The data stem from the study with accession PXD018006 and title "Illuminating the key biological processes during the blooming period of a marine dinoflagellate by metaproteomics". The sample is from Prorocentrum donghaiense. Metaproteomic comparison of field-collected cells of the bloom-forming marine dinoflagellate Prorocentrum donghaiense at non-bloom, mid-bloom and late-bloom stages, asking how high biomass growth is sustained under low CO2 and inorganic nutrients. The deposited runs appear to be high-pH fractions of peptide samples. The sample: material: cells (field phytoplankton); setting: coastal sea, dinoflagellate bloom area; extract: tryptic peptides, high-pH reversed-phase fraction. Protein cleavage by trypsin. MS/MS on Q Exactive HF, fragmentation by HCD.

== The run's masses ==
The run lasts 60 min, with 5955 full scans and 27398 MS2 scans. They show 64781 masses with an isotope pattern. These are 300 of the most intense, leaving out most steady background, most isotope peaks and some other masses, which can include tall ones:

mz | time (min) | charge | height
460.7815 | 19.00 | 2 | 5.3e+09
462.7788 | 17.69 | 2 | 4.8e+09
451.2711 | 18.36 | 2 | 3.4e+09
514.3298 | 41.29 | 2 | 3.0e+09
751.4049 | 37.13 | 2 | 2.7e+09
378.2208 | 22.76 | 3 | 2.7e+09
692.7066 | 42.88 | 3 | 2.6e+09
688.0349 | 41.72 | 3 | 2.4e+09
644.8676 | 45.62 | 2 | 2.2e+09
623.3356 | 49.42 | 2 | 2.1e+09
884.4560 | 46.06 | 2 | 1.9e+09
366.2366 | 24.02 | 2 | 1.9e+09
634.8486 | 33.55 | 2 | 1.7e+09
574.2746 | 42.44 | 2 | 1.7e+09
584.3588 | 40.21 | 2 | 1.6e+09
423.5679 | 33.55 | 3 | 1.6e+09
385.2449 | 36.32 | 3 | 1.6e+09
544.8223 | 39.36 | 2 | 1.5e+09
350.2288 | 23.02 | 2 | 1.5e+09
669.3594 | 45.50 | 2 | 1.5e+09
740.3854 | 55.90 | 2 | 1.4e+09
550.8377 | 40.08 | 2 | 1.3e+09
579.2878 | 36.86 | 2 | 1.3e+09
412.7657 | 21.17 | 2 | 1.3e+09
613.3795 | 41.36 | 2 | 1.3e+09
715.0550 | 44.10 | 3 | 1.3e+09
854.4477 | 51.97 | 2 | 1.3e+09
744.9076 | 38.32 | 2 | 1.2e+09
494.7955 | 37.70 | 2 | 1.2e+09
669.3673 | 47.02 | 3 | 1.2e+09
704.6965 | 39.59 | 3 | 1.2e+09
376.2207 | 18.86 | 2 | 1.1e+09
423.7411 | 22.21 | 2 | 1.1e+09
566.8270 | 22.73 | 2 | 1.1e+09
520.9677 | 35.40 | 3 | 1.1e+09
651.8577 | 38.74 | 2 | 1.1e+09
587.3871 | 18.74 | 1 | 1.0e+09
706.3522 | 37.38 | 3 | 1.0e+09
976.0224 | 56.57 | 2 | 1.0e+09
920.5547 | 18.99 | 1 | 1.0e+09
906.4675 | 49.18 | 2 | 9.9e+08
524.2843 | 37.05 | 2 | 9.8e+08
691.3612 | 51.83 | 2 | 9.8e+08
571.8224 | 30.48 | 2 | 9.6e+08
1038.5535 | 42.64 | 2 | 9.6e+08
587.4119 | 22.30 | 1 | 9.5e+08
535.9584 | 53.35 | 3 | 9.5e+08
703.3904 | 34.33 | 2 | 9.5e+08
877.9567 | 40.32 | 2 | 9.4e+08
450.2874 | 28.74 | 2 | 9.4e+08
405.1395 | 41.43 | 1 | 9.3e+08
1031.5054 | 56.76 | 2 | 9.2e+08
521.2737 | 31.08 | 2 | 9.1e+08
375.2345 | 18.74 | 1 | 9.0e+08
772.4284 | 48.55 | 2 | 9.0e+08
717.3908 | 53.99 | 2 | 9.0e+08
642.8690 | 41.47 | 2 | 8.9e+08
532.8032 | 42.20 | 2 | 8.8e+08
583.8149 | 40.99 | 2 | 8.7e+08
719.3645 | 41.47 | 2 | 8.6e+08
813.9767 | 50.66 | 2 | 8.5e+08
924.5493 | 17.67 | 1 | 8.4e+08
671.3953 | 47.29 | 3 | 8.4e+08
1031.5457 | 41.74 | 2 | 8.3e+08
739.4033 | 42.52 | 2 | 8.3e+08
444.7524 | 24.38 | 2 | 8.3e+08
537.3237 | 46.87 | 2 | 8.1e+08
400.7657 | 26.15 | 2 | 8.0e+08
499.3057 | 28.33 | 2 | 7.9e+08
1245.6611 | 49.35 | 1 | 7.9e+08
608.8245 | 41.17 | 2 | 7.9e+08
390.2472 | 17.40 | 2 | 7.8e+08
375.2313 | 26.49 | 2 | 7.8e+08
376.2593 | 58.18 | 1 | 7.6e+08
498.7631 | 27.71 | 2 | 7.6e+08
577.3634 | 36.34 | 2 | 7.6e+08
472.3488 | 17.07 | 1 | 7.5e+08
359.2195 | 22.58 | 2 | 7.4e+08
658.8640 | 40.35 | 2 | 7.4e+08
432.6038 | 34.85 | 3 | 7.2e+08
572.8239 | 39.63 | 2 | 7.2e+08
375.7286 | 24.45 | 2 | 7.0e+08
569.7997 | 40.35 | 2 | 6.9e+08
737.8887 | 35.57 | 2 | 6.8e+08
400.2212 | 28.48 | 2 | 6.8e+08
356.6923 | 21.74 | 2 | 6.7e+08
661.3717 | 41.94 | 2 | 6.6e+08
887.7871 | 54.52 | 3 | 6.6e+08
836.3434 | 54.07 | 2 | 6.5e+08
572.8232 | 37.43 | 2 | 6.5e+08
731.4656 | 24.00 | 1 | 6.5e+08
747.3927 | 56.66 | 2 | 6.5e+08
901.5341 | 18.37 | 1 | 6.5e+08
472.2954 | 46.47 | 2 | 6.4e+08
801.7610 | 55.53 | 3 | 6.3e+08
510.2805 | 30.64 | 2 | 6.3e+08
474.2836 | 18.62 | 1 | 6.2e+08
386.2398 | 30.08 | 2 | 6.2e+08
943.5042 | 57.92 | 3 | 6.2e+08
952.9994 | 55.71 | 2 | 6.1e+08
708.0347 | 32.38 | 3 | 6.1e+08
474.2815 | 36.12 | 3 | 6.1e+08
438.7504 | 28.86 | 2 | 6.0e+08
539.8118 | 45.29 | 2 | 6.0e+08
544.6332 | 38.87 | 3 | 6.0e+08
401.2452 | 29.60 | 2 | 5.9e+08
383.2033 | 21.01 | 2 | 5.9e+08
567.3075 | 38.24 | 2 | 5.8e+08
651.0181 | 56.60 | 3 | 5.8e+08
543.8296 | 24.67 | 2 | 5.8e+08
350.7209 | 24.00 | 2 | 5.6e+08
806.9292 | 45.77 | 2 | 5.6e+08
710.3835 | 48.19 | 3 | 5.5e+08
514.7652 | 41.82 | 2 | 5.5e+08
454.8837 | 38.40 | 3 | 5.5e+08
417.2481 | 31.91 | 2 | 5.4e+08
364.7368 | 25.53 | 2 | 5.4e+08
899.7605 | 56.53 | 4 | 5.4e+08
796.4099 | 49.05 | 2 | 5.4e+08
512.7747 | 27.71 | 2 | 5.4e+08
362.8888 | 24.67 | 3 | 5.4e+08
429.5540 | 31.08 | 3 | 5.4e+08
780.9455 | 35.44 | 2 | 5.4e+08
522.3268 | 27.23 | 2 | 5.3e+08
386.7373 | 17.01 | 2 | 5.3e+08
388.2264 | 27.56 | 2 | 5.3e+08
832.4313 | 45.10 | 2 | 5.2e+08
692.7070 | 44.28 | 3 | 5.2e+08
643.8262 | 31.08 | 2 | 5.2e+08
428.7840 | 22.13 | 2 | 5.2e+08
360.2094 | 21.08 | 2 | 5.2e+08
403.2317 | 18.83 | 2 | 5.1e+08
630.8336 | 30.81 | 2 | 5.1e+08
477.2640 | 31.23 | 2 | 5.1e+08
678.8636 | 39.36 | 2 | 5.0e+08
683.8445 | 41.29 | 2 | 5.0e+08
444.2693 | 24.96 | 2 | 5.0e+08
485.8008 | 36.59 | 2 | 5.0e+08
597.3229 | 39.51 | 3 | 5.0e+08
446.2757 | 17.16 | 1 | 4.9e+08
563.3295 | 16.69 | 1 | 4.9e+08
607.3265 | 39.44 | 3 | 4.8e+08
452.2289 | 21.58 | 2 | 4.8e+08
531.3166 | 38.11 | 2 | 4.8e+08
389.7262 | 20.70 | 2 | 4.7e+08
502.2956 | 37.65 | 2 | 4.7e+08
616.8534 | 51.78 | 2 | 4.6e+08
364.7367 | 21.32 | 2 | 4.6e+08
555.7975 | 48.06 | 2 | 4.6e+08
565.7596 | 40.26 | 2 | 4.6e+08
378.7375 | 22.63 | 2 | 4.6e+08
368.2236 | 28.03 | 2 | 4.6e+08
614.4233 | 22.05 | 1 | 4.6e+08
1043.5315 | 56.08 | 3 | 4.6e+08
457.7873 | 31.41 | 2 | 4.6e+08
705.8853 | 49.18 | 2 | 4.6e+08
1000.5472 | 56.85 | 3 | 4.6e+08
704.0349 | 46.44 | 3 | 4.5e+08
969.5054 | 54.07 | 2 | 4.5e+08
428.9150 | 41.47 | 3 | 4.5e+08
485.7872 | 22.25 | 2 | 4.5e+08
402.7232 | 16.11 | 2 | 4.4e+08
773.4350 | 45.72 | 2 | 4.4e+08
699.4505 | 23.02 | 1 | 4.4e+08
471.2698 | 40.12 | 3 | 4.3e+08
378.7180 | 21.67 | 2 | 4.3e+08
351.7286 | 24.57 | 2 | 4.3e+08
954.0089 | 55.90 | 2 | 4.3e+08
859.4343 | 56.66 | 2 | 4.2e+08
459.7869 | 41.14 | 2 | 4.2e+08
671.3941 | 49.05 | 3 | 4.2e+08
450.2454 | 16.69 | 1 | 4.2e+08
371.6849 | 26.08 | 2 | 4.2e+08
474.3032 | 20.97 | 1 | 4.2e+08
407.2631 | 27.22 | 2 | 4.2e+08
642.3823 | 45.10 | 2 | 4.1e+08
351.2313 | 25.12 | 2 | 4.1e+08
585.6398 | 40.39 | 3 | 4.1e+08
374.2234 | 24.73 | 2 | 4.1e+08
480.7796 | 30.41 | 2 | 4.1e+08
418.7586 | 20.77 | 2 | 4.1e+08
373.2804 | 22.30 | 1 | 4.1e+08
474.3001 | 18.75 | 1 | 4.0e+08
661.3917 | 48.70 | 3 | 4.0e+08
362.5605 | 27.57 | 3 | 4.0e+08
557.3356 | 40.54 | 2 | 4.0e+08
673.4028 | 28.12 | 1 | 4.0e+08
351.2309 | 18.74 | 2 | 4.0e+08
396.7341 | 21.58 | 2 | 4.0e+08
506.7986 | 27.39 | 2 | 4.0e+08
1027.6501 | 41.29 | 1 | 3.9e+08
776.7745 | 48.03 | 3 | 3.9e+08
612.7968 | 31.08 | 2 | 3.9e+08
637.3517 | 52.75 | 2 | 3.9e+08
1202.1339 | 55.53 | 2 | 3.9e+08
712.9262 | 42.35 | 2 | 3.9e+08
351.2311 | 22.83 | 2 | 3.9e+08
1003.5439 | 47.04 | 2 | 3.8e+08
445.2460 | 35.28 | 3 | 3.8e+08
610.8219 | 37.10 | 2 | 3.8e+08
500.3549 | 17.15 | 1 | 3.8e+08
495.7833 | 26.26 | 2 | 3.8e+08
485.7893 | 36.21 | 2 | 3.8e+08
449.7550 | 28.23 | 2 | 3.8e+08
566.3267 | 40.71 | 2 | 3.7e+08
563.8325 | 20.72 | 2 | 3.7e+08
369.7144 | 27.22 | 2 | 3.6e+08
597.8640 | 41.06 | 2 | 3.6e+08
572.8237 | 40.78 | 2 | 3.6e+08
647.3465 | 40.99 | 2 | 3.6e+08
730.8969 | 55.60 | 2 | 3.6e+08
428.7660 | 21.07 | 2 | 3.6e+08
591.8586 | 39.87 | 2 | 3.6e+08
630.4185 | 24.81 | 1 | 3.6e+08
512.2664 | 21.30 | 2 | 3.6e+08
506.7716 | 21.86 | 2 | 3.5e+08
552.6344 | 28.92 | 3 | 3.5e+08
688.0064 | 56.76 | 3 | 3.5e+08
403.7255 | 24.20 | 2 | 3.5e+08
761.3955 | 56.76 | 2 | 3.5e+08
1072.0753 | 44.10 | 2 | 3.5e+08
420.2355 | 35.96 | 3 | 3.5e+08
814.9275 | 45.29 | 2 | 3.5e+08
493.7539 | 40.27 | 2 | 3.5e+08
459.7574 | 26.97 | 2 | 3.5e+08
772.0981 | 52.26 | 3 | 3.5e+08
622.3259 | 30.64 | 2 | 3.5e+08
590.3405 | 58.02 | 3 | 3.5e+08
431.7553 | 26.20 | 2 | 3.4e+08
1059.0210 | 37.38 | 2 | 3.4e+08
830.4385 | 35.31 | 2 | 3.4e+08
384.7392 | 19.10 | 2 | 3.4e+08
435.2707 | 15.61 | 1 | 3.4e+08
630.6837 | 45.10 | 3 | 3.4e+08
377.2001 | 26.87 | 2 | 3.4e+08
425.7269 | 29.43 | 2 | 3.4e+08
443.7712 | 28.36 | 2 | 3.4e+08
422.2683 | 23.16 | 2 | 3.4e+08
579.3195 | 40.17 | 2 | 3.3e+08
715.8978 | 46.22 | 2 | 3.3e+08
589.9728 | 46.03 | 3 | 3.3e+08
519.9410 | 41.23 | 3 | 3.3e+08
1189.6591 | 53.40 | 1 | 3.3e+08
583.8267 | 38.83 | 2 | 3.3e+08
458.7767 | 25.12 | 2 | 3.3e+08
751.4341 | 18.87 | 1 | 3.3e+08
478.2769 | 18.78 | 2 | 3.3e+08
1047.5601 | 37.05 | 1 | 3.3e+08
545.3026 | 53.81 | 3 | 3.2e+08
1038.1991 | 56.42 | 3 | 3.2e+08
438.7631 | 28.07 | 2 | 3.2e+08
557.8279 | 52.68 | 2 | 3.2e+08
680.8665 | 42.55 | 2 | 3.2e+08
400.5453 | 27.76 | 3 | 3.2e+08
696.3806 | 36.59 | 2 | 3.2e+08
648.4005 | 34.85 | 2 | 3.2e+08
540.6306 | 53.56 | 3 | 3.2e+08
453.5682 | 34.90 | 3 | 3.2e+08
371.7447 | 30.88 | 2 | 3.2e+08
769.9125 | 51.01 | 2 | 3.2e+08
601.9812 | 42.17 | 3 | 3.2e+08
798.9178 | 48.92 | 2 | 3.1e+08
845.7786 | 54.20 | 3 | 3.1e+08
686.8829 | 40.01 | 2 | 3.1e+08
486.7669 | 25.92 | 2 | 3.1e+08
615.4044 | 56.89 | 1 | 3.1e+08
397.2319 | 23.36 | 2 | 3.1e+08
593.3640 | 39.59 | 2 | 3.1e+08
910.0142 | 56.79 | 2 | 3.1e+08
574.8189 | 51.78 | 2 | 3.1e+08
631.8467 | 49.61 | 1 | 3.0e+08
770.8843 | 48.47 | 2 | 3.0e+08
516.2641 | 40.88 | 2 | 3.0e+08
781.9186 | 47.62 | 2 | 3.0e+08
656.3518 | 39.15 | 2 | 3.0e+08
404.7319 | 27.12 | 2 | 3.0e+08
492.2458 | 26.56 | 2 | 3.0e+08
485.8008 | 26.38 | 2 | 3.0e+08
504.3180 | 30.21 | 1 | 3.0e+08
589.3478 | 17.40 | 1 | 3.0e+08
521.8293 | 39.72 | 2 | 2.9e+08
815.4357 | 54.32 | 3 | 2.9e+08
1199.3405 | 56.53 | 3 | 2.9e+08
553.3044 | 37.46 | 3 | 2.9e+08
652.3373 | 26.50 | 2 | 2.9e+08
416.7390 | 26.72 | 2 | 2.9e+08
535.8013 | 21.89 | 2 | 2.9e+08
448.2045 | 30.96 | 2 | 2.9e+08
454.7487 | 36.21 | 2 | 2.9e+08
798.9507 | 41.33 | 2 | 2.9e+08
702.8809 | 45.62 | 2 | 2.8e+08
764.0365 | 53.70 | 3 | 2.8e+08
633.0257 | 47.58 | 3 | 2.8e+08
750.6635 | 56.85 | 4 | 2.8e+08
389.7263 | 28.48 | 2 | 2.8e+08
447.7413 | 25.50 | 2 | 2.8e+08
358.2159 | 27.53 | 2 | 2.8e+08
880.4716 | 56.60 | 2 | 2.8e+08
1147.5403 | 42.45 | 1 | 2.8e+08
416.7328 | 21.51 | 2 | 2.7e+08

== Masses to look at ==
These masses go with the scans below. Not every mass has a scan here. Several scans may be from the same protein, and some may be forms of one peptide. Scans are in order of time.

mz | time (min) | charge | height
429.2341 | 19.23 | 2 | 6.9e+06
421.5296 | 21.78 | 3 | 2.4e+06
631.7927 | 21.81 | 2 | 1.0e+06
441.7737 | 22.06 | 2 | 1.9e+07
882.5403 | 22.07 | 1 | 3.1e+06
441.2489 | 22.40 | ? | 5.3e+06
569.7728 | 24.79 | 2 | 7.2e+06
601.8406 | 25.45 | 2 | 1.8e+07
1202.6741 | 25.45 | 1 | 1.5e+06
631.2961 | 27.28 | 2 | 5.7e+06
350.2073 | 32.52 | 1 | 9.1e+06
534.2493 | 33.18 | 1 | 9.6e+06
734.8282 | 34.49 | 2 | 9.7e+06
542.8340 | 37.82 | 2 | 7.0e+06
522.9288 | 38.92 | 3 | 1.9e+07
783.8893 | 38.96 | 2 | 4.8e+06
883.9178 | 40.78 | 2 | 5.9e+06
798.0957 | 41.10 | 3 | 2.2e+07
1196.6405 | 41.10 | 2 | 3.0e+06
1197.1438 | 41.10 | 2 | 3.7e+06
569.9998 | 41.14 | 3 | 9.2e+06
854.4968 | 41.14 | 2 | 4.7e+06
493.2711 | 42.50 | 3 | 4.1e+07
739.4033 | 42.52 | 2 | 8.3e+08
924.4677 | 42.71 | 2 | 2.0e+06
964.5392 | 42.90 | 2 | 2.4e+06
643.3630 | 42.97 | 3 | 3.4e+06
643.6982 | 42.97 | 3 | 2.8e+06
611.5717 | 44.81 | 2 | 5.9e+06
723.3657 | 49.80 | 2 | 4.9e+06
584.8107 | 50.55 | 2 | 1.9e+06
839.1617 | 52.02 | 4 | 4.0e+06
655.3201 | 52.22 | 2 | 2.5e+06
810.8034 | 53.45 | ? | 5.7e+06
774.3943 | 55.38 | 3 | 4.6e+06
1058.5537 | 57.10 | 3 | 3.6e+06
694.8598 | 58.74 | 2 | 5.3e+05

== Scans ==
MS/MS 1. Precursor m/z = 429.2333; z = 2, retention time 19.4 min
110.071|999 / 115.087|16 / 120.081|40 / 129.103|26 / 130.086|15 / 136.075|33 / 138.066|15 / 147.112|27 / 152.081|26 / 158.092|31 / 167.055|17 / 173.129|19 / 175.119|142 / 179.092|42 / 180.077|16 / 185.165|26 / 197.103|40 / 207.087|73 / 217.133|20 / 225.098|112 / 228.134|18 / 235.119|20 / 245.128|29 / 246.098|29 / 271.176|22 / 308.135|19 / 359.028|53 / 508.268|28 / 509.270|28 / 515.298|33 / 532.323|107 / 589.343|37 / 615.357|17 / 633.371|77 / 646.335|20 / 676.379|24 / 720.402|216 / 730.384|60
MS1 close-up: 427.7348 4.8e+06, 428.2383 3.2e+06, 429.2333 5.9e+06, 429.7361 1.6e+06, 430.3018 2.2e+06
First choice: HSTPFLR
Reliability: 0.98
Explained peaks: imm. H = 110.071; imm. F = 120.081; y1-17 = 158.092; y1 = 175.119; a2 = 197.103; b2-18 = 207.087; int. PF-28 = 217.133; b2 = 225.098; int. PF = 245.128; y2-17 = 271.176; b3-18 = 308.135; y4-17 = 515.298; y4 = 532.323; y5-18 = 615.357; y5 = 633.371; y6 = 720.402

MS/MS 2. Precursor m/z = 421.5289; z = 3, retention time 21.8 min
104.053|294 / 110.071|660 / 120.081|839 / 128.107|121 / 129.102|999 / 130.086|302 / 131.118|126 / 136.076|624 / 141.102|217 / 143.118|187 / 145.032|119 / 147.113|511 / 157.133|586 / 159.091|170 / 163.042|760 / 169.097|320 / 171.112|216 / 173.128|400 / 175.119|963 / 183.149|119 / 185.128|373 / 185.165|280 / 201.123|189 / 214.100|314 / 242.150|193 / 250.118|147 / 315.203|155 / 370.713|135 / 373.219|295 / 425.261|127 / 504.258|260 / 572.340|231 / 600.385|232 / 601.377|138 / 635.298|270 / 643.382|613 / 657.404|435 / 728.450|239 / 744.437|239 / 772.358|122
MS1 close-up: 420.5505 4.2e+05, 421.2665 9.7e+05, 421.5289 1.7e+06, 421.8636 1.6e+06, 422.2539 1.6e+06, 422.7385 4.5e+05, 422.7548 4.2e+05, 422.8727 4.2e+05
First choice: VNYNHMMPTR
Reliability: 0.99
Explained peaks: imm. M = 104.053; imm. H = 110.071; imm. Y = 136.076; y1 = 175.119; y3 = 373.219; y4 = 504.258; y5 = 635.298; y6 = 772.358

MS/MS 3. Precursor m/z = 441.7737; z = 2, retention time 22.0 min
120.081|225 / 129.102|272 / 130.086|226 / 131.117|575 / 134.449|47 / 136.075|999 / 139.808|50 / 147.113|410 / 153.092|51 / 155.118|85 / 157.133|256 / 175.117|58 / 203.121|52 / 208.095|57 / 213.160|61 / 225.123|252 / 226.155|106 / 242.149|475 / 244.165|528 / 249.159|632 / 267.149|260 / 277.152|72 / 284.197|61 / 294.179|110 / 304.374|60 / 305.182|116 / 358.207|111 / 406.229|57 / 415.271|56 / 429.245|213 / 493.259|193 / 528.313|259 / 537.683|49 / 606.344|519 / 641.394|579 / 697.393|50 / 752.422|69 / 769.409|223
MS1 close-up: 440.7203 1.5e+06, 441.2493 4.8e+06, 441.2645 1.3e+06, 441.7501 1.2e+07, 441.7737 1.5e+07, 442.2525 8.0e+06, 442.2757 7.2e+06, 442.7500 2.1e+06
First choice: LQIVANPK
Reliability: 0.98
Explained peaks: y1-18 = 129.102; y1-17 = 130.086; y1 = 147.113; b2-17 = 225.123; y2-18 = 226.155; b2 = 242.149; y2 = 244.165; int. IVA = 284.197; y3 = 358.207; y4 = 429.245; y5 = 528.313; y6 = 641.394; y7-17 = 752.422

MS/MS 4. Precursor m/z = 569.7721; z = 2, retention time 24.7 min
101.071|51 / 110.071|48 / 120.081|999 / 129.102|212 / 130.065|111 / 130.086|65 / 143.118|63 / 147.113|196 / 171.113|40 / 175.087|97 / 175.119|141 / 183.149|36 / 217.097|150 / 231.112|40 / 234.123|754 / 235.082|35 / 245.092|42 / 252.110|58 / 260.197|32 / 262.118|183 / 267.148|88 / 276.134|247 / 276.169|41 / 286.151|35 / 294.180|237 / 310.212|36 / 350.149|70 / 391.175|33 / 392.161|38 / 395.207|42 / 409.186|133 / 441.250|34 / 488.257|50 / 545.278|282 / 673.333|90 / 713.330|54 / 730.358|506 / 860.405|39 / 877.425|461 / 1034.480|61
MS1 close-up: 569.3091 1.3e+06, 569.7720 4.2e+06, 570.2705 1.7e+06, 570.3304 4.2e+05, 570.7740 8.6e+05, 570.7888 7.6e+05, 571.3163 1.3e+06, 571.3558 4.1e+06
First choice: NFFGQGGQQR
Reliability: 0.99
Explained peaks: imm. Q = 101.071; imm. F = 120.081; y1 = 175.119; a2 = 234.123; b2-17 = 245.092; b2 = 262.118; y2-17 = 286.151; b3-18 = 391.175; b3-17 = 392.161; b3 = 409.186; y4 = 488.257; y5 = 545.278; y6 = 673.333; y7-17 = 713.330; y7 = 730.358; y8-17 = 860.405; y8 = 877.425

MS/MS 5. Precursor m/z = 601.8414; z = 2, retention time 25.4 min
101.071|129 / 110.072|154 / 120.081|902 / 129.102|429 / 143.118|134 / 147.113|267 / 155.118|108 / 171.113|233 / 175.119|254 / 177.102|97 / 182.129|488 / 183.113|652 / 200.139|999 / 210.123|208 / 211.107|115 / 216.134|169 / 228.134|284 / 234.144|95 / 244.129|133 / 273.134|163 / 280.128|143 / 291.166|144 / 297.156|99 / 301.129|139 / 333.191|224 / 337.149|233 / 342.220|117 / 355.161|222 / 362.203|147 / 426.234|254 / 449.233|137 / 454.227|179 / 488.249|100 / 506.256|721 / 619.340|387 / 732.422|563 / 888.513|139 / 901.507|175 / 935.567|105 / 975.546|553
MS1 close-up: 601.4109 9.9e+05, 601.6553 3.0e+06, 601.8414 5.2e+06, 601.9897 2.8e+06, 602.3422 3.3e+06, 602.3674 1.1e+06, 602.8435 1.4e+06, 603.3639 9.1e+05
First choice: QVSGVLIGSAGSK
Reliability: 0.99
Explained peaks: a1 = 101.071; y1-18 = 129.102; int. IG-28 = 143.118; y1 = 147.113; int. IG = 171.113; a2 = 200.139; b2-18 = 210.123; b2-17 = 211.107; y2-18 = 216.134; b2 = 228.134; y2 = 234.144; int. VSG = 244.129; y3 = 291.166; b3-18 = 297.156; b4-17 = 355.161; y4 = 362.203; y5 = 449.233; b5-17 = 454.227; y6-18 = 488.249; y6 = 506.256; y7 = 619.340; y8 = 732.422; y10 = 888.513; y11 = 975.546

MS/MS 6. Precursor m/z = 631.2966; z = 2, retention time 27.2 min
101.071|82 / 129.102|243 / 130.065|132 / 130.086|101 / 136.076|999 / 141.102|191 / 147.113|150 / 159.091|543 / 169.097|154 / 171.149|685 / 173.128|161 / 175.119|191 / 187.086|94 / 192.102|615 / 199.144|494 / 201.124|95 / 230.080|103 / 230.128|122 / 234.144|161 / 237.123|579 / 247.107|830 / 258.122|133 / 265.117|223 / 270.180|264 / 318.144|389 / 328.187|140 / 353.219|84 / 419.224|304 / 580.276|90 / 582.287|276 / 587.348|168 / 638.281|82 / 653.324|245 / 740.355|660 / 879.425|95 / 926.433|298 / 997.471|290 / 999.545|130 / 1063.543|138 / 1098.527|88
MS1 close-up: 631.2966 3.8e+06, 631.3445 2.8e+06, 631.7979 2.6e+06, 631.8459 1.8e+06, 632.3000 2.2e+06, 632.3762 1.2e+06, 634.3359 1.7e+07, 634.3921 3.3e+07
First choice: YTAWSAYGQSK
Reliability: 0.99
Explained peaks: imm. Q = 101.071; y1-18 = 129.102; y1-17 = 130.086; imm. Y = 136.076; y1 = 147.113; imm. W = 159.091; int. AW-28 = 230.128; y2 = 234.144; a2 = 237.123; b2-18 = 247.107; int. AW = 258.122; b2 = 265.117; b3-18 = 318.144; y4 = 419.224; y5 = 582.287; y6 = 653.324; y7 = 740.355; y8 = 926.433; y9 = 997.471; y10 = 1098.527

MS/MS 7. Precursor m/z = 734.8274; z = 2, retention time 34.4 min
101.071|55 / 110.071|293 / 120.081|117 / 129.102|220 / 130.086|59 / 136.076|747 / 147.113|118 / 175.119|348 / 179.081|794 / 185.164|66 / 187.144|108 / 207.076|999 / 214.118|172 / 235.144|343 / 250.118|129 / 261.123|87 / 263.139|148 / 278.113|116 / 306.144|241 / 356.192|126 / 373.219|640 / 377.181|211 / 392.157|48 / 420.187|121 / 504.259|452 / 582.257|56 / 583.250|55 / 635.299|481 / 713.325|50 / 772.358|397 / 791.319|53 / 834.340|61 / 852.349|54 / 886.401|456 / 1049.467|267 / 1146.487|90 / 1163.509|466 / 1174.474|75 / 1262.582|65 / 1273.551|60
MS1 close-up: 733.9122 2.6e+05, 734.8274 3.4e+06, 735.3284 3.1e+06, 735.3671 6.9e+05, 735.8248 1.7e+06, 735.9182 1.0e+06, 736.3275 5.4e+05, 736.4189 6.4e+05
Against scan 2, the neutral mass is about 206.08 Da heavier. Shared peaks include scan 2's y1, y3, y4, y5 and y6.
First choice: (+43.01)-YVNYNHMMPTR
Reliability: 0.90
Explained peaks: imm. H = 110.071; imm. Y = 136.076; y1 = 175.119; a1 = 179.081; b1 = 207.076; int. VN = 214.118; int. NY-28 = 250.118; int. NY = 278.113; b2 = 306.144; y3-17 = 356.192; y3 = 373.219; int. VNY = 377.181; int. NYN = 392.157; b3 = 420.187; y4 = 504.259; y9^2 = 582.257; b4 = 583.250; y5 = 635.299; y6 = 772.358; y7 = 886.401; y8 = 1049.467; y9-17 = 1146.487; y9 = 1163.509; y10 = 1262.582

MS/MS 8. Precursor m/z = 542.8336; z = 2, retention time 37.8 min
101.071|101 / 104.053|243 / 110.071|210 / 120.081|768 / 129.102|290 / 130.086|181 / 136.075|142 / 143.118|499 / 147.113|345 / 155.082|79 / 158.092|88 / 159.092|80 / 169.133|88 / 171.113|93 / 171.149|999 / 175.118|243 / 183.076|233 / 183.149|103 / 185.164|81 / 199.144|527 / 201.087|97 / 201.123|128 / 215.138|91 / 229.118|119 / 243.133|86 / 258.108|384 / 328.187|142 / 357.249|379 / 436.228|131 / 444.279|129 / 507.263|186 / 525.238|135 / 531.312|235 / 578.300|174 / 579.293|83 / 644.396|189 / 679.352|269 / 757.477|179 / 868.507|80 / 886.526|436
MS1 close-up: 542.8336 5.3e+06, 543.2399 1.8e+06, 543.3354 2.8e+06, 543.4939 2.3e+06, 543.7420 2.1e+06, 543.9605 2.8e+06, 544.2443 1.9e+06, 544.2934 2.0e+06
First choice: VVELLSSPLK
Reliability: 0.99
Explained peaks: y1-18 = 129.102; y1-17 = 130.086; y1 = 147.113; a2 = 171.149; b2 = 199.144; int. LS = 201.123; int. EL-28 = 215.138; int. VE = 229.118; int. EL = 243.133; b3 = 328.187; y3 = 357.249; y4 = 444.279; y5 = 531.312; y6 = 644.396; y7 = 757.477; y8-18 = 868.507; y8 = 886.526

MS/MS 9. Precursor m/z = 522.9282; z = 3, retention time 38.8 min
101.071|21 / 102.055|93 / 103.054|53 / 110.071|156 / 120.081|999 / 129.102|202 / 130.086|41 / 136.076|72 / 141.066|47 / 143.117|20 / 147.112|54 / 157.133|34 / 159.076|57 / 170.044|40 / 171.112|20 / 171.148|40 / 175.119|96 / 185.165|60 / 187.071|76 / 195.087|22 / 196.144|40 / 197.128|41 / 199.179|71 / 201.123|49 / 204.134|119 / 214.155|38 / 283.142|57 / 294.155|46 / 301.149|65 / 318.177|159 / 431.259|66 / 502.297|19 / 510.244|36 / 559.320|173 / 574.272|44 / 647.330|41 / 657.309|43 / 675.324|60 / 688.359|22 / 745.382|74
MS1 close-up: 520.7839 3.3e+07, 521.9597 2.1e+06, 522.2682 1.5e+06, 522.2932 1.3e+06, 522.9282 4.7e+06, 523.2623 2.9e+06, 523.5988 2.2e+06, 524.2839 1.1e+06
First choice: VGHFSFFGEGAINGK
Reliability: 0.99
Explained peaks: imm. E = 102.055; imm. H = 110.071; imm. F = 120.081; a2 = 129.102; y1-17 = 130.086; y1 = 147.112; int. GE-28 = 159.076; int. GE = 187.071; int. GH = 195.087; y2 = 204.134; b3 = 294.155; y3-17 = 301.149; y3 = 318.177; y4 = 431.259; y5 = 502.297; b5-18 = 510.244; y6 = 559.320; a6 = 647.330; b6-18 = 657.309; b6 = 675.324; y7 = 688.359; y8 = 745.382

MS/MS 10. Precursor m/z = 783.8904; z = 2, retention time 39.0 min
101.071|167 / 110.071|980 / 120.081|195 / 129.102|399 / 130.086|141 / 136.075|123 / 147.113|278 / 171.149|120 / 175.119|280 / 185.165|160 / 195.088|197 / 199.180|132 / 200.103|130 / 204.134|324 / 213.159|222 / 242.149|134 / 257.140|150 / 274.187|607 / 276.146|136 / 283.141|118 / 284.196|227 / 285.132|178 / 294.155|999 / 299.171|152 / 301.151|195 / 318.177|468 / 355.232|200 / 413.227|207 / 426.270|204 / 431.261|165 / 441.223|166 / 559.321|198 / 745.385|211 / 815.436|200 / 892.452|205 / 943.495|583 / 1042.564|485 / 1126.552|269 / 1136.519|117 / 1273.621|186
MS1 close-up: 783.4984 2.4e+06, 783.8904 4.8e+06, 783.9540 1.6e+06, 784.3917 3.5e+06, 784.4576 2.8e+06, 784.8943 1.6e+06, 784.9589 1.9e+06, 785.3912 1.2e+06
The same neutral mass as scan 9, at another charge and at about the same time. The peaks in common include scan 9's b3, y1, y2, y3, y4, y6 and y8.
First choice: VGHFSFFGEGAINGK
Reliability: 0.99
Explained peaks: imm. H = 110.071; imm. F = 120.081; a2 = 129.102; y1-17 = 130.086; y1 = 147.113; int. GH = 195.088; y2 = 204.134; int. GAI = 242.149; int. HF-28 = 257.140; b3-18 = 276.146; int. HF = 285.132; b3 = 294.155; int. AIN = 299.171; y3-17 = 301.151; y3 = 318.177; a4 = 413.227; y4 = 431.261; b4 = 441.223; y6 = 559.321; y8 = 745.385; y9 = 892.452; y11 = 1126.552; b11 = 1136.519; y12 = 1273.621

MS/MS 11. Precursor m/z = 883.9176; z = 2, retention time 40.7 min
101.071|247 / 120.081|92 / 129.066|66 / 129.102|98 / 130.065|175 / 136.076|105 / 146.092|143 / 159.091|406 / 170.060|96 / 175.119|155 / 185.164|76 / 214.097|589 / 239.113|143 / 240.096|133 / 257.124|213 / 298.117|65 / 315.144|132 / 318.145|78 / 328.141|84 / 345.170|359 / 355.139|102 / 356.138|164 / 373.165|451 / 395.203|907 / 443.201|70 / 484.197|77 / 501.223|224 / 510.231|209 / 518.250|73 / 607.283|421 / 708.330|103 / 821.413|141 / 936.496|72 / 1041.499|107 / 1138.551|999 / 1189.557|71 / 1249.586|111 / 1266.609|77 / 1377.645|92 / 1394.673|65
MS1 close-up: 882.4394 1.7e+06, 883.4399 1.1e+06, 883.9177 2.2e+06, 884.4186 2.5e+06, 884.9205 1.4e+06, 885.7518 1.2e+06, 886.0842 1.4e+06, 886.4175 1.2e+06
First choice: WWQQPGYLTPN(+0.98)GYR
Reliability: 0.99
Explained peaks: imm. Q = 101.071; imm. Y = 136.076; imm. W = 159.091; y1 = 175.119; int. QQ = 257.124; int. WQ = 315.144; int. PGY = 318.145; a2 = 345.170; b2 = 373.165; y3 = 395.203; int. WQQ = 443.201; b3-17 = 484.197; b3 = 501.223; y4 = 510.231; y5 = 607.283; y6 = 708.330; y7 = 821.413; y9 = 1041.499; y10 = 1138.551; y11-17 = 1249.586; y11 = 1266.609; y12-17 = 1377.645; y12 = 1394.673

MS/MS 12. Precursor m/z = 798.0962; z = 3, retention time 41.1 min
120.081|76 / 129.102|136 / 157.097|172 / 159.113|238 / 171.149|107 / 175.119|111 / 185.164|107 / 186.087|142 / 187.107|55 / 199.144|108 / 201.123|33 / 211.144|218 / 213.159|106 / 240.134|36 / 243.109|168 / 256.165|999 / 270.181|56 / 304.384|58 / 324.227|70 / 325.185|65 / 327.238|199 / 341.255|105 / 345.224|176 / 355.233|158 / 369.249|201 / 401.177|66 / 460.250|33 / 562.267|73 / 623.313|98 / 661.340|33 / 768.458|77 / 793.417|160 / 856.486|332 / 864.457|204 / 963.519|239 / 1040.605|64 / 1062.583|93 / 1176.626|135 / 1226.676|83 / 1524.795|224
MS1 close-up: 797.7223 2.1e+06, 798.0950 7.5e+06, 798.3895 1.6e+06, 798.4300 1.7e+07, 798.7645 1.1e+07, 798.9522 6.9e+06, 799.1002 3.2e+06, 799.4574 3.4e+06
First choice: VGVVLSGGQAPGGHNVVAGIYDAVR
Reliability: 0.99
Explained peaks: a2 = 129.102; b2 = 157.097; int. VV-28 = 171.149; y1 = 175.119; int. VL-28 = 185.164; int. GQ = 186.087; int. VV = 199.144; int. LS = 201.123; int. VL = 213.159; int. GGQ = 243.109; b3 = 256.165; int. VVA = 270.181; a4 = 327.238; y3 = 345.224; b4 = 355.233; int. GVVL = 369.249; y4 = 460.250; y5 = 623.313; y7 = 793.417; y8 = 864.457; y9 = 963.519; y10 = 1062.583; y11 = 1176.626; y15 = 1524.795

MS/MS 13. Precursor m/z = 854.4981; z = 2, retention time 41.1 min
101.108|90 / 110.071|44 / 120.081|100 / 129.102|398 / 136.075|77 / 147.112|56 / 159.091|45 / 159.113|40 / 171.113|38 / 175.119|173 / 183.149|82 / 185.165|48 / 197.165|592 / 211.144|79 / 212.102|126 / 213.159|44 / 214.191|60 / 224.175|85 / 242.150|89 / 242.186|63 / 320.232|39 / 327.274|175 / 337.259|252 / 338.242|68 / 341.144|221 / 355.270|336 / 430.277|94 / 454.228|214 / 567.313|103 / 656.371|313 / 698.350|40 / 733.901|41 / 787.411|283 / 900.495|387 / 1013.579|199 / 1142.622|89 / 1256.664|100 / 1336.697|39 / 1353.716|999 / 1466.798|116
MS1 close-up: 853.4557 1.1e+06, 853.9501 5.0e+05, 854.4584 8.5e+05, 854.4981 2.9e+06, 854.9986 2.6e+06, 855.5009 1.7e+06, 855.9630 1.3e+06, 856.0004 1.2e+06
First choice: KILPNEIIMPAELAR
Reliability: 0.98
Explained peaks: a1 = 101.108; y1 = 175.119; int. LP-28 = 183.149; int. LP = 211.144; int. PN = 212.102; a2 = 214.191; b2-18 = 224.175; b2 = 242.186; a3 = 327.274; b3-18 = 337.259; b3-17 = 338.242; int. PNE = 341.144; b3 = 355.270; int. LPNE = 454.228; int. PNEII = 567.313; y6 = 656.371; int. PNEIIM = 698.350; y13^2 = 733.901; y7 = 787.411; y8 = 900.495; y9 = 1013.579; y10 = 1142.622; y11 = 1256.664; y12-17 = 1336.697; y12 = 1353.716; y13 = 1466.798

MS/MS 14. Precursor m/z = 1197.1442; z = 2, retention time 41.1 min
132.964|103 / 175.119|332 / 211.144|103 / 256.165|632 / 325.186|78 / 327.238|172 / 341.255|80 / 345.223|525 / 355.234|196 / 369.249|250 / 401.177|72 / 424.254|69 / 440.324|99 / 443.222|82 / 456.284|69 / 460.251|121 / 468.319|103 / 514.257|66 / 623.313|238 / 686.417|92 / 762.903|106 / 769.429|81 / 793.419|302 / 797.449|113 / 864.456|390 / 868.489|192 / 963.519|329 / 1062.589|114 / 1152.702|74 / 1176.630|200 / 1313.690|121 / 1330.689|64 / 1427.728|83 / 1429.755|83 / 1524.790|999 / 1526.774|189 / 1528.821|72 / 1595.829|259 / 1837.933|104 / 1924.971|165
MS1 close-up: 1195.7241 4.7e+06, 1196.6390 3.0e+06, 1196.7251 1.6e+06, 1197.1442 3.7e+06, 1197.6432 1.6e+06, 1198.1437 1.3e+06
First choice: VGVVLSGGQAPGGHNVVAGIYDAVR picked at isotope +1
Reliability: 0.99
Explained peaks: y1 = 175.119; b3 = 256.165; a4 = 327.238; y3 = 345.223; b4 = 355.234; int. GVVL = 369.249; a5 = 440.324; y4-17 = 443.222; y4 = 460.251; b5 = 468.319; y5 = 623.313; y15^2 = 762.903; y7 = 793.419; b9 = 797.449; y8 = 864.456; b10 = 868.489; y9 = 963.519; y10 = 1062.589; y11 = 1176.630; y12 = 1313.690; b15 = 1330.689; y14 = 1427.728; b16 = 1429.755; y15 = 1524.790; b17 = 1528.821; y16 = 1595.829; y19 = 1837.933; y20 = 1924.971

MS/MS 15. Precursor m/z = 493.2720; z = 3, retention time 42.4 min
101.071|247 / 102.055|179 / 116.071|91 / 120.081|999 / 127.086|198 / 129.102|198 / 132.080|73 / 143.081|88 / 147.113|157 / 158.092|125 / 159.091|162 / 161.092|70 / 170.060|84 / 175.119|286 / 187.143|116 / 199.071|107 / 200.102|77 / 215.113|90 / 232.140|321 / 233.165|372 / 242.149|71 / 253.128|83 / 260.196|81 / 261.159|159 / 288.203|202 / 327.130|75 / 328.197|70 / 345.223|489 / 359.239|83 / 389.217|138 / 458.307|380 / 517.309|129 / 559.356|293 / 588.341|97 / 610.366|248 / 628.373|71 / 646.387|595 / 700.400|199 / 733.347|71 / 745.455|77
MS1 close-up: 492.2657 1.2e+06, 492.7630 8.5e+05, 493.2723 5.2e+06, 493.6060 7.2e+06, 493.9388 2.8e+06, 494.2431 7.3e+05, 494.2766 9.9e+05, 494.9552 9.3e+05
First choice: FLQAGSEVSTLLGR
Reliability: 0.99
Explained peaks: imm. Q = 101.071; imm. E = 102.055; imm. F = 120.081; y1-17 = 158.092; y1 = 175.119; int. QA = 200.102; y2-17 = 215.113; y2 = 232.140; a2 = 233.165; int. LQ = 242.149; b2 = 261.159; y3-17 = 328.197; y3 = 345.223; b3 = 389.217; y4 = 458.307; y5 = 559.356; y6-18 = 628.373; y6 = 646.387; b7 = 733.347; y7 = 745.455

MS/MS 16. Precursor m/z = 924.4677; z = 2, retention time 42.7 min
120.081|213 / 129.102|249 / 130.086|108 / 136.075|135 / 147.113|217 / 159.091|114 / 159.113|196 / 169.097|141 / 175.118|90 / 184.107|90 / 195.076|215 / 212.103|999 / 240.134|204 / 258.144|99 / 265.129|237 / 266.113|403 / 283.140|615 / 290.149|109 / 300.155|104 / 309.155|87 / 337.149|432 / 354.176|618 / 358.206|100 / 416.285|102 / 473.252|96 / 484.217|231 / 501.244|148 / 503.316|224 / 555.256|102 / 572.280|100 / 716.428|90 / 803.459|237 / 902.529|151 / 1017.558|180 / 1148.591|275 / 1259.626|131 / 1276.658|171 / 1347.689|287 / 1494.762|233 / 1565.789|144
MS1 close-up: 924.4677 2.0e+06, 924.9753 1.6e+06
First choice: NPAAFAQMDVSNVSGLVK
Reliability: 0.99
Explained peaks: imm. F = 120.081; y1-18 = 129.102; y1-17 = 130.086; y1 = 147.113; int. PA = 169.097; a2 = 184.107; b2-17 = 195.076; b2 = 212.103; int. PAA = 240.134; int. SGL = 258.144; b3-18 = 265.129; b3-17 = 266.113; b3 = 283.140; int. AAF = 290.149; b4-17 = 337.149; b4 = 354.176; y4 = 416.285; a5 = 473.252; b5-17 = 484.217; b5 = 501.244; y5 = 503.316; b6-17 = 555.256; b6 = 572.280; y7 = 716.428; y8 = 803.459; y9 = 902.529; y10 = 1017.558; y11 = 1148.591; y12-17 = 1259.626; y12 = 1276.658; y13 = 1347.689; y14 = 1494.762; y15 = 1565.789

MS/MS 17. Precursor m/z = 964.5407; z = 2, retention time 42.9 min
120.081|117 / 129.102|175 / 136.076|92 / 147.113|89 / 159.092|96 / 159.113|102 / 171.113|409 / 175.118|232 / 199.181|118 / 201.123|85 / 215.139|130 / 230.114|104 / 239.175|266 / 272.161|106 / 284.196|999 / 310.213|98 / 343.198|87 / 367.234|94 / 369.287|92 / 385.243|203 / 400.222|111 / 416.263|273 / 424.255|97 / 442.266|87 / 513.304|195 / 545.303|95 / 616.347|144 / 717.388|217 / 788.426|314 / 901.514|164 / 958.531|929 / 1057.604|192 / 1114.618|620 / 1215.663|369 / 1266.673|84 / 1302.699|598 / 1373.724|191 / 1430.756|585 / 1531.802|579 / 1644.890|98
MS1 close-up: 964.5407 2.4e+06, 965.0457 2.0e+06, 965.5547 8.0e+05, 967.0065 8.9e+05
First choice: VAIITGASTGVGLATAEGLAR
Reliability: 0.99
Explained peaks: b2 = 171.113; y1 = 175.118; int. IT = 215.139; int. TGA = 230.114; int. ITG = 272.161; b3 = 284.196; int. ITGA = 343.198; int. IITG = 385.243; y4 = 416.263; y5 = 545.303; y6 = 616.347; y7 = 717.388; y8 = 788.426; y9 = 901.514; y10 = 958.531; y11 = 1057.604; y12 = 1114.618; y13 = 1215.663; y14 = 1302.699; y16 = 1430.756; y17 = 1531.802; y18 = 1644.890

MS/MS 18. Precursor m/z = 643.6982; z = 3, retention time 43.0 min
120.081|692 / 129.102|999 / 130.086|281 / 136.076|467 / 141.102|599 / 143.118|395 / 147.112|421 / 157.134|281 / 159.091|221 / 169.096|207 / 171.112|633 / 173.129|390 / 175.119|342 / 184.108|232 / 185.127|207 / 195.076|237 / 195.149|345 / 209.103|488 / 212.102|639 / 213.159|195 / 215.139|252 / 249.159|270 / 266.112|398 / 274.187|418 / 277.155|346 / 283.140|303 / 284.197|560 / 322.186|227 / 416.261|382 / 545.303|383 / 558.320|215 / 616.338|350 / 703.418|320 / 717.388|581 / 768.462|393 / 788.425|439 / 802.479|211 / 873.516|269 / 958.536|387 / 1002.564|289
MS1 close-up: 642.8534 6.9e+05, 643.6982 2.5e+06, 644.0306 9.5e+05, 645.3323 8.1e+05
First choice: VAIITGASTGVGLATAEGLAR picked at isotope +1
Reliability: 0.90
Explained peaks: a2 = 143.118; b2 = 171.112; y1 = 175.119; b3 = 284.197; y4 = 416.261; y5 = 545.303; y6 = 616.338; y7 = 717.388; y8 = 788.425; y10 = 958.536

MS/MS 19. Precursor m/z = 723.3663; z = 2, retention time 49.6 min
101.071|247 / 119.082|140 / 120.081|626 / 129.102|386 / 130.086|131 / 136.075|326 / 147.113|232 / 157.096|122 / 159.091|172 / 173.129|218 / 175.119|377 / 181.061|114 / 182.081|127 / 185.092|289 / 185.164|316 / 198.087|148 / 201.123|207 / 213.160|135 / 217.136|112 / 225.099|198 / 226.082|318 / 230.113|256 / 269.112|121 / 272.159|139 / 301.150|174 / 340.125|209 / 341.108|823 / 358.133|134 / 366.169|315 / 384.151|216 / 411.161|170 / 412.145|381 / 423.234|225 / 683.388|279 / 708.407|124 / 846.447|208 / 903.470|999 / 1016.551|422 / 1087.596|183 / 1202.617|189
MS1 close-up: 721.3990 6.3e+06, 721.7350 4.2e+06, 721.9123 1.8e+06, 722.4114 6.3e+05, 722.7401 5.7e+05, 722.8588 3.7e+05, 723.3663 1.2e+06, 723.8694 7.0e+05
First choice: QNDALGYFIFTR picked at isotope +1
Reliability: 0.99
Explained peaks: a1 = 101.071; imm. F = 120.081; imm. Y = 136.075; y1 = 175.119; b2-18 = 225.099; b2-17 = 226.082; b3-18 = 340.125; b3-17 = 341.108; b3 = 358.133; b4-18 = 411.161; b4-17 = 412.145; y3 = 423.234; y5 = 683.388; y6 = 846.447; y7 = 903.470; y8 = 1016.551; y9 = 1087.596; y10 = 1202.617

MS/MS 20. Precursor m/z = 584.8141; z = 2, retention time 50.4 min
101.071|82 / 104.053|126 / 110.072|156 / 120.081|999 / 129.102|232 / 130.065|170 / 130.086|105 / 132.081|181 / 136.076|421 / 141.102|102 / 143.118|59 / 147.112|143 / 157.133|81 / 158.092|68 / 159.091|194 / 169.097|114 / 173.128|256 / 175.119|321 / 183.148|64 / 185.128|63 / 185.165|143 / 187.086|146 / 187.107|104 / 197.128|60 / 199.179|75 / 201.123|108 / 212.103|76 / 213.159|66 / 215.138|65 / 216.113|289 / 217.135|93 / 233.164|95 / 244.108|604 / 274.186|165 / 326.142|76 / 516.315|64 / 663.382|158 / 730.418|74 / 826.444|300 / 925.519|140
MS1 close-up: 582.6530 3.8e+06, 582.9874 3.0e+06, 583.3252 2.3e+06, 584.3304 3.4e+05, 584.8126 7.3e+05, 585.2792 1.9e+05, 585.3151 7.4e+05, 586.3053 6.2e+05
First choice: GWVYFIEVR
Reliability: 0.99
Explained peaks: imm. F = 120.081; imm. Y = 136.076; y1-17 = 158.092; imm. W = 159.091; y1 = 175.119; a2 = 216.113; b2 = 244.108; y2 = 274.186; y4 = 516.315; y5 = 663.382; y6 = 826.444; y7 = 925.519

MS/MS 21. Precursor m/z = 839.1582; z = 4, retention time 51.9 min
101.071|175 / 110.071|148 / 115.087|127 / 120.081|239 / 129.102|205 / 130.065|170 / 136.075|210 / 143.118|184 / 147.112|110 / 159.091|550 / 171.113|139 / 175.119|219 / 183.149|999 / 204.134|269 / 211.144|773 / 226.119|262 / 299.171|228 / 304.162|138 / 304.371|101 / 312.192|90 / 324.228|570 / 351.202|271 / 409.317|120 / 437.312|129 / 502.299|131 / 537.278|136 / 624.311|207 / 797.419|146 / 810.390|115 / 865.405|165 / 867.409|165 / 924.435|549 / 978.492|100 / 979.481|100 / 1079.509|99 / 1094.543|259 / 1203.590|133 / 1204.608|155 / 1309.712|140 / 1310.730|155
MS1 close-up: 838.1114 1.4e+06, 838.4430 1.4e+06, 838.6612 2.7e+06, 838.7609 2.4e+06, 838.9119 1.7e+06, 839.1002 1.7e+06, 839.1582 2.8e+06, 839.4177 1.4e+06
First choice: none found

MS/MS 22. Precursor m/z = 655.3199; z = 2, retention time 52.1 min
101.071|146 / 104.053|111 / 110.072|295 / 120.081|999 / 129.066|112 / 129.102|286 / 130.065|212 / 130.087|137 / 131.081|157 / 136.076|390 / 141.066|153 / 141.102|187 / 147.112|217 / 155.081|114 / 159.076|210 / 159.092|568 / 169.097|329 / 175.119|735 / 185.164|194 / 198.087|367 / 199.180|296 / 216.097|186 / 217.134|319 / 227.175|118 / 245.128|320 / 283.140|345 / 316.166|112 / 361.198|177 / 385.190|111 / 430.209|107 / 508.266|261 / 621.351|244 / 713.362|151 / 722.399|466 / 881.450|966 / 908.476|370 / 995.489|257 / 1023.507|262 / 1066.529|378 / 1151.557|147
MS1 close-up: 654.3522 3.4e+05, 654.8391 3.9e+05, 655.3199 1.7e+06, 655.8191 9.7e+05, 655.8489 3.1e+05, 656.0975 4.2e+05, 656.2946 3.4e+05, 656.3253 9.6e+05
First choice: ASGADWTLFWR
Reliability: 0.99
Explained peaks: int. GA-28 = 101.071; imm. F = 120.081; int. GA = 129.066; a2 = 131.081; b2-18 = 141.066; b2 = 159.076; imm. W = 159.092; y1 = 175.119; b3-18 = 198.087; b3 = 216.097; y2 = 361.198; y3 = 508.266; y4 = 621.351; y5 = 722.399; y6 = 908.476; y7 = 1023.507; y9 = 1151.557

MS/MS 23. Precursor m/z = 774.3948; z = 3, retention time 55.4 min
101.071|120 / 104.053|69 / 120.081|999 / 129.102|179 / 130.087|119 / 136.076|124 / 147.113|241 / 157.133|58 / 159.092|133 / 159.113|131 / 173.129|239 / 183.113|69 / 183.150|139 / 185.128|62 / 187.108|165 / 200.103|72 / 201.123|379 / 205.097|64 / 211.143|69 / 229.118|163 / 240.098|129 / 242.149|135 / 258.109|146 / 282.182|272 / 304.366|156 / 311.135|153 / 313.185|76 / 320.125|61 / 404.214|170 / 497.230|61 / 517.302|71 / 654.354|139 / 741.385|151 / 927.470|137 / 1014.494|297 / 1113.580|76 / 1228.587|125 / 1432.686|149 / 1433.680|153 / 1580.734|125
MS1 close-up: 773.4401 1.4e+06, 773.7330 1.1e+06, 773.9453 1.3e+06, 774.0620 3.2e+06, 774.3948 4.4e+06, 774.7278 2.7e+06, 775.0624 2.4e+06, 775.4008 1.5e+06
First choice: ISVEQALFGFDVSWSHLGAEK picked at isotope +1
Reliability: 0.99
Explained peaks: imm. Q = 101.071; imm. F = 120.081; y1-18 = 129.102; y1-17 = 130.087; y1 = 147.113; int. AL-28 = 157.133; imm. W = 159.092; int. SV-28 = 159.113; a2 = 173.129; b2-18 = 183.113; int. AL = 185.128; int. SV = 187.108; int. QA = 200.103; b2 = 201.123; int. FG = 205.097; int. VE = 229.118; int. EQ-18 = 240.098; int. LGA = 242.149; int. EQ = 258.109; b3-18 = 282.182; int. QAL = 313.185; int. GFD = 320.125; y4 = 404.214; y5 = 517.302; y6 = 654.354; y7 = 741.385; y8 = 927.470; y9 = 1014.494; y10 = 1113.580; y11 = 1228.587; y13 = 1432.686; y13 iso1 = 1433.680

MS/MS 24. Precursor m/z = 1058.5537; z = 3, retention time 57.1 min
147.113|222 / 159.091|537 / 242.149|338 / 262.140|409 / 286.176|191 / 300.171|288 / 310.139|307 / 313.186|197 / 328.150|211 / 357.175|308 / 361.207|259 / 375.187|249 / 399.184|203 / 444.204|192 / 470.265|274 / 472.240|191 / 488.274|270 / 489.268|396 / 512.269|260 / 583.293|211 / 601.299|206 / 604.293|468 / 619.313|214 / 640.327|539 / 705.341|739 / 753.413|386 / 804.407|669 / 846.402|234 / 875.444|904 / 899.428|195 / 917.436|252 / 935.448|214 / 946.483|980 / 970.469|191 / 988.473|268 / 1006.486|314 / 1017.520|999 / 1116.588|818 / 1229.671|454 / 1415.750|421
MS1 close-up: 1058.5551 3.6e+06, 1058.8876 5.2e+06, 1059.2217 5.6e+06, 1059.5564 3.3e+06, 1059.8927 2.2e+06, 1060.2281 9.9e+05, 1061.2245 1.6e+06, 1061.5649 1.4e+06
First choice: TTTALMSSAAAPETALQLWLVAAAVTDQVDK
Reliability: 0.99
Explained peaks: y1 = 147.113; imm. W = 159.091; int. LQ = 242.149; y2 = 262.140; int. TAL = 286.176; int. LW = 300.171; int. PET-18 = 310.139; int. ALQ = 313.186; int. PET = 328.150; b4-18 = 357.175; y3 = 361.207; b4 = 375.187; int. APET = 399.184; b5-18 = 470.265; y4-17 = 472.240; b5 = 488.274; y4 = 489.268; int. PETAL = 512.269; b6-18 = 601.299; y5 = 604.293; b6 = 619.313; int. PETALQ = 640.327; y6 = 705.341; y7 = 804.407; b9-18 = 846.402; y8 = 875.444; b10-18 = 917.436; b10 = 935.448; y9 = 946.483; b11-18 = 988.473; b11 = 1006.486; y10 = 1017.520; y11 = 1116.588; y12 = 1229.671; y13 = 1415.750

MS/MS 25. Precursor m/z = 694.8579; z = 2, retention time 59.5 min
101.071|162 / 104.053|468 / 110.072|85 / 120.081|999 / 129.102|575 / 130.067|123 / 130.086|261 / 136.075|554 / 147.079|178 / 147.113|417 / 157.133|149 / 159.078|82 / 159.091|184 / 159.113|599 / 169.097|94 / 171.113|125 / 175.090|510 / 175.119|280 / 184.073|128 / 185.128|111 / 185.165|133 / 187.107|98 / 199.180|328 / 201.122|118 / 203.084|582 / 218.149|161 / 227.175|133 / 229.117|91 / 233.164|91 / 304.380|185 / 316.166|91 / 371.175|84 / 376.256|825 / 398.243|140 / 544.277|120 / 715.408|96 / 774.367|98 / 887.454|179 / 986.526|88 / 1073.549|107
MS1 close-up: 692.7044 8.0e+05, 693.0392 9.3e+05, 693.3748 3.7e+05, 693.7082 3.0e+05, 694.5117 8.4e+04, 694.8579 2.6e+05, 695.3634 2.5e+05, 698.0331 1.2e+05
First choice: MALSVLTEYYAK
Reliability: 0.99
Explained peaks: imm. M = 104.053; y1-18 = 129.102; y1-17 = 130.086; imm. Y = 136.075; y1 = 147.113; a2 = 175.090; y2-17 = 201.122; b2 = 203.084; y2 = 218.149; b3 = 316.166; y4 = 544.277; y6 = 774.367; y7 = 887.454; y8 = 986.526; y9 = 1073.549

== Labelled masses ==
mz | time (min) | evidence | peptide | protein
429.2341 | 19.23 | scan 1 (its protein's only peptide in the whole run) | HSTPFLR | ER lumen protein-retaining receptor (A0ABN9V4N7) (rests on one peptide)
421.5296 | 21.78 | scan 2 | VNYNHMMPTR | 60S ribosomal protein L27 (A0ABN9TIU4)
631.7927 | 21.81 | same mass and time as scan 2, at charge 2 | VNYNHMMPTR | 60S ribosomal protein L27 (A0ABN9TIU4)
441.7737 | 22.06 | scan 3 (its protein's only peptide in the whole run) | LQIVANPK | MHD domain-containing protein (A0ABN9W2X1) (rests on one peptide)
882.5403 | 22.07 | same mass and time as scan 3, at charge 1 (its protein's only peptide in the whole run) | LQIVANPK | MHD domain-containing protein (A0ABN9W2X1) (rests on one peptide)
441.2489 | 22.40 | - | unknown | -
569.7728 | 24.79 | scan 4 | NFFGQGGQQR | Selenoprotein O (A0ABN9U719)
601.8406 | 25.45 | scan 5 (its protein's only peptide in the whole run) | QVSGVLIGSAGSK | K Homology domain-containing protein (A0ABN9PUG9) (rests on one peptide)
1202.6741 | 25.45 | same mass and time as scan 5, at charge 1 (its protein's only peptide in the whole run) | QVSGVLIGSAGSK | K Homology domain-containing protein (A0ABN9PUG9) (rests on one peptide)
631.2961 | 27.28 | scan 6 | YTAWSAYGQSK | Protochlorophyllide reductase (A0ABN9XXZ1)
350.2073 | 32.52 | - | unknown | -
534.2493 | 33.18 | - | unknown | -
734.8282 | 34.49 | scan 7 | (+43.01)-YVNYNHMMPTR | 60S ribosomal protein L27 (A0ABN9TIU4)
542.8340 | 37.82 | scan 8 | VVELLSSPLK | Selenoprotein O (A0ABN9U719)
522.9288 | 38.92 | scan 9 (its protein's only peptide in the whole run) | VGHFSFFGEGAINGK | Thiamine pyrimidine synthase (A0ABN9QEF1) (rests on one peptide)
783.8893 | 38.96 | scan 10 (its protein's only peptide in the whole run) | VGHFSFFGEGAINGK | Thiamine pyrimidine synthase (A0ABN9QEF1) (rests on one peptide)
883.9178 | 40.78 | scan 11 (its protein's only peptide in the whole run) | WWQQPGYLTPN(+0.98)GYR | Phospholipase B-like (A0ABN9PJ45) (rests on one peptide)
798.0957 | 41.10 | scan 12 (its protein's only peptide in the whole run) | VGVVLSGGQAPGGHNVVAGIYDAVR | Diphosphate--fructose-6-phosphate 1-phosphotransferase (A0ABN9WJH3) (rests on one peptide)
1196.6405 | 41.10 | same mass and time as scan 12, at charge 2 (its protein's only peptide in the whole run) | VGVVLSGGQAPGGHNVVAGIYDAVR | Diphosphate--fructose-6-phosphate 1-phosphotransferase (A0ABN9WJH3) (rests on one peptide)
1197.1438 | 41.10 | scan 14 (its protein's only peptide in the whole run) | VGVVLSGGQAPGGHNVVAGIYDAVR picked at isotope +1 | Diphosphate--fructose-6-phosphate 1-phosphotransferase (A0ABN9WJH3) (rests on one peptide)
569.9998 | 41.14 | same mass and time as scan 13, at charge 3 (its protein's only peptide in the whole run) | KILPNEIIMPAELAR | GH15-like domain-containing protein (A0ABN9WHY2) (rests on one peptide)
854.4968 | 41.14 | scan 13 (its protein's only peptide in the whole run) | KILPNEIIMPAELAR | GH15-like domain-containing protein (A0ABN9WHY2) (rests on one peptide)
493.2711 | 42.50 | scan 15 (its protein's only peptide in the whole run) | FLQAGSEVSTLLGR | atpB (rests on one peptide)
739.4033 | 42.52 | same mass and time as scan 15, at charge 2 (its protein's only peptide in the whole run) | FLQAGSEVSTLLGR | atpB (rests on one peptide)
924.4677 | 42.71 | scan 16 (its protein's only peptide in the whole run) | NPAAFAQMDVSNVSGLVK | Uncharacterized protein (A0ABN9VN08) (rests on one peptide)
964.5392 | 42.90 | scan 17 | VAIITGASTGVGLATAEGLAR | Protochlorophyllide reductase (A0ABN9XXZ1)
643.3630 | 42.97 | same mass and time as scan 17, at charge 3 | VAIITGASTGVGLATAEGLAR | Protochlorophyllide reductase (A0ABN9XXZ1)
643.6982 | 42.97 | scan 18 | VAIITGASTGVGLATAEGLAR picked at isotope +1 | Protochlorophyllide reductase (A0ABN9XXZ1)
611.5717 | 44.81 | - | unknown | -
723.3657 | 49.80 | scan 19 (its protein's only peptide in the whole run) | QNDALGYFIFTR picked at isotope +1 | GH15-like domain-containing protein (A0ABN9WHY2) (rests on one peptide)
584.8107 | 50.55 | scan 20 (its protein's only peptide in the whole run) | GWVYFIEVR | GUN4-like domain-containing protein (A0ABN9UW68) (rests on one peptide)
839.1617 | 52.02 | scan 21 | unknown | -
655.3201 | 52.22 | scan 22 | ASGADWTLFWR | Selenoprotein O (A0ABN9U719)
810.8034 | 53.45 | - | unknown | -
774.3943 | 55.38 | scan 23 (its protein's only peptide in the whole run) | ISVEQALFGFDVSWSHLGAEK picked at isotope +1 | Uncharacterized protein (A0ABN9X6A1) (rests on one peptide)
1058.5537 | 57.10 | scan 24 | TTTALMSSAAAPETALQLWLVAAAVTDQVDK | Selenoprotein O (A0ABN9U719)
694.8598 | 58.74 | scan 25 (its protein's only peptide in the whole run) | MALSVLTEYYAK | Uncharacterized protein (A0ABN9SFB4) (rests on one peptide)

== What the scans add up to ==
- Scans 2 and 7: 2 peptides of 60S ribosomal protein L27 (PCOR1329_LOCUS39326, A0ABN9TIU4, Prorocentrum cordatum). These scans cover residues 142-152 of its 215 residues.
- Scans 4, 8, 22 and 24: 4 peptides of Selenoprotein O (PCOR1329_LOCUS45659, A0ABN9U719, Prorocentrum cordatum). These scans cover residues 31-40, 146-155, 205-235 and 1044-1054 of its 1177 residues.
- Scans 6, 17 and 18: 2 peptides of Protochlorophyllide reductase (PCOR1329_LOCUS80413, A0ABN9XXZ1, Prorocentrum cordatum). These scans cover residues 97-117 and 264-274 of its 366 residues.
- Scans 13 and 19: 2 peptides of GH15-like domain-containing protein (PCOR1329_LOCUS67523, A0ABN9WHY2, Prorocentrum cordatum). These scans cover residues 166-177 and 269-283 of its 587 residues.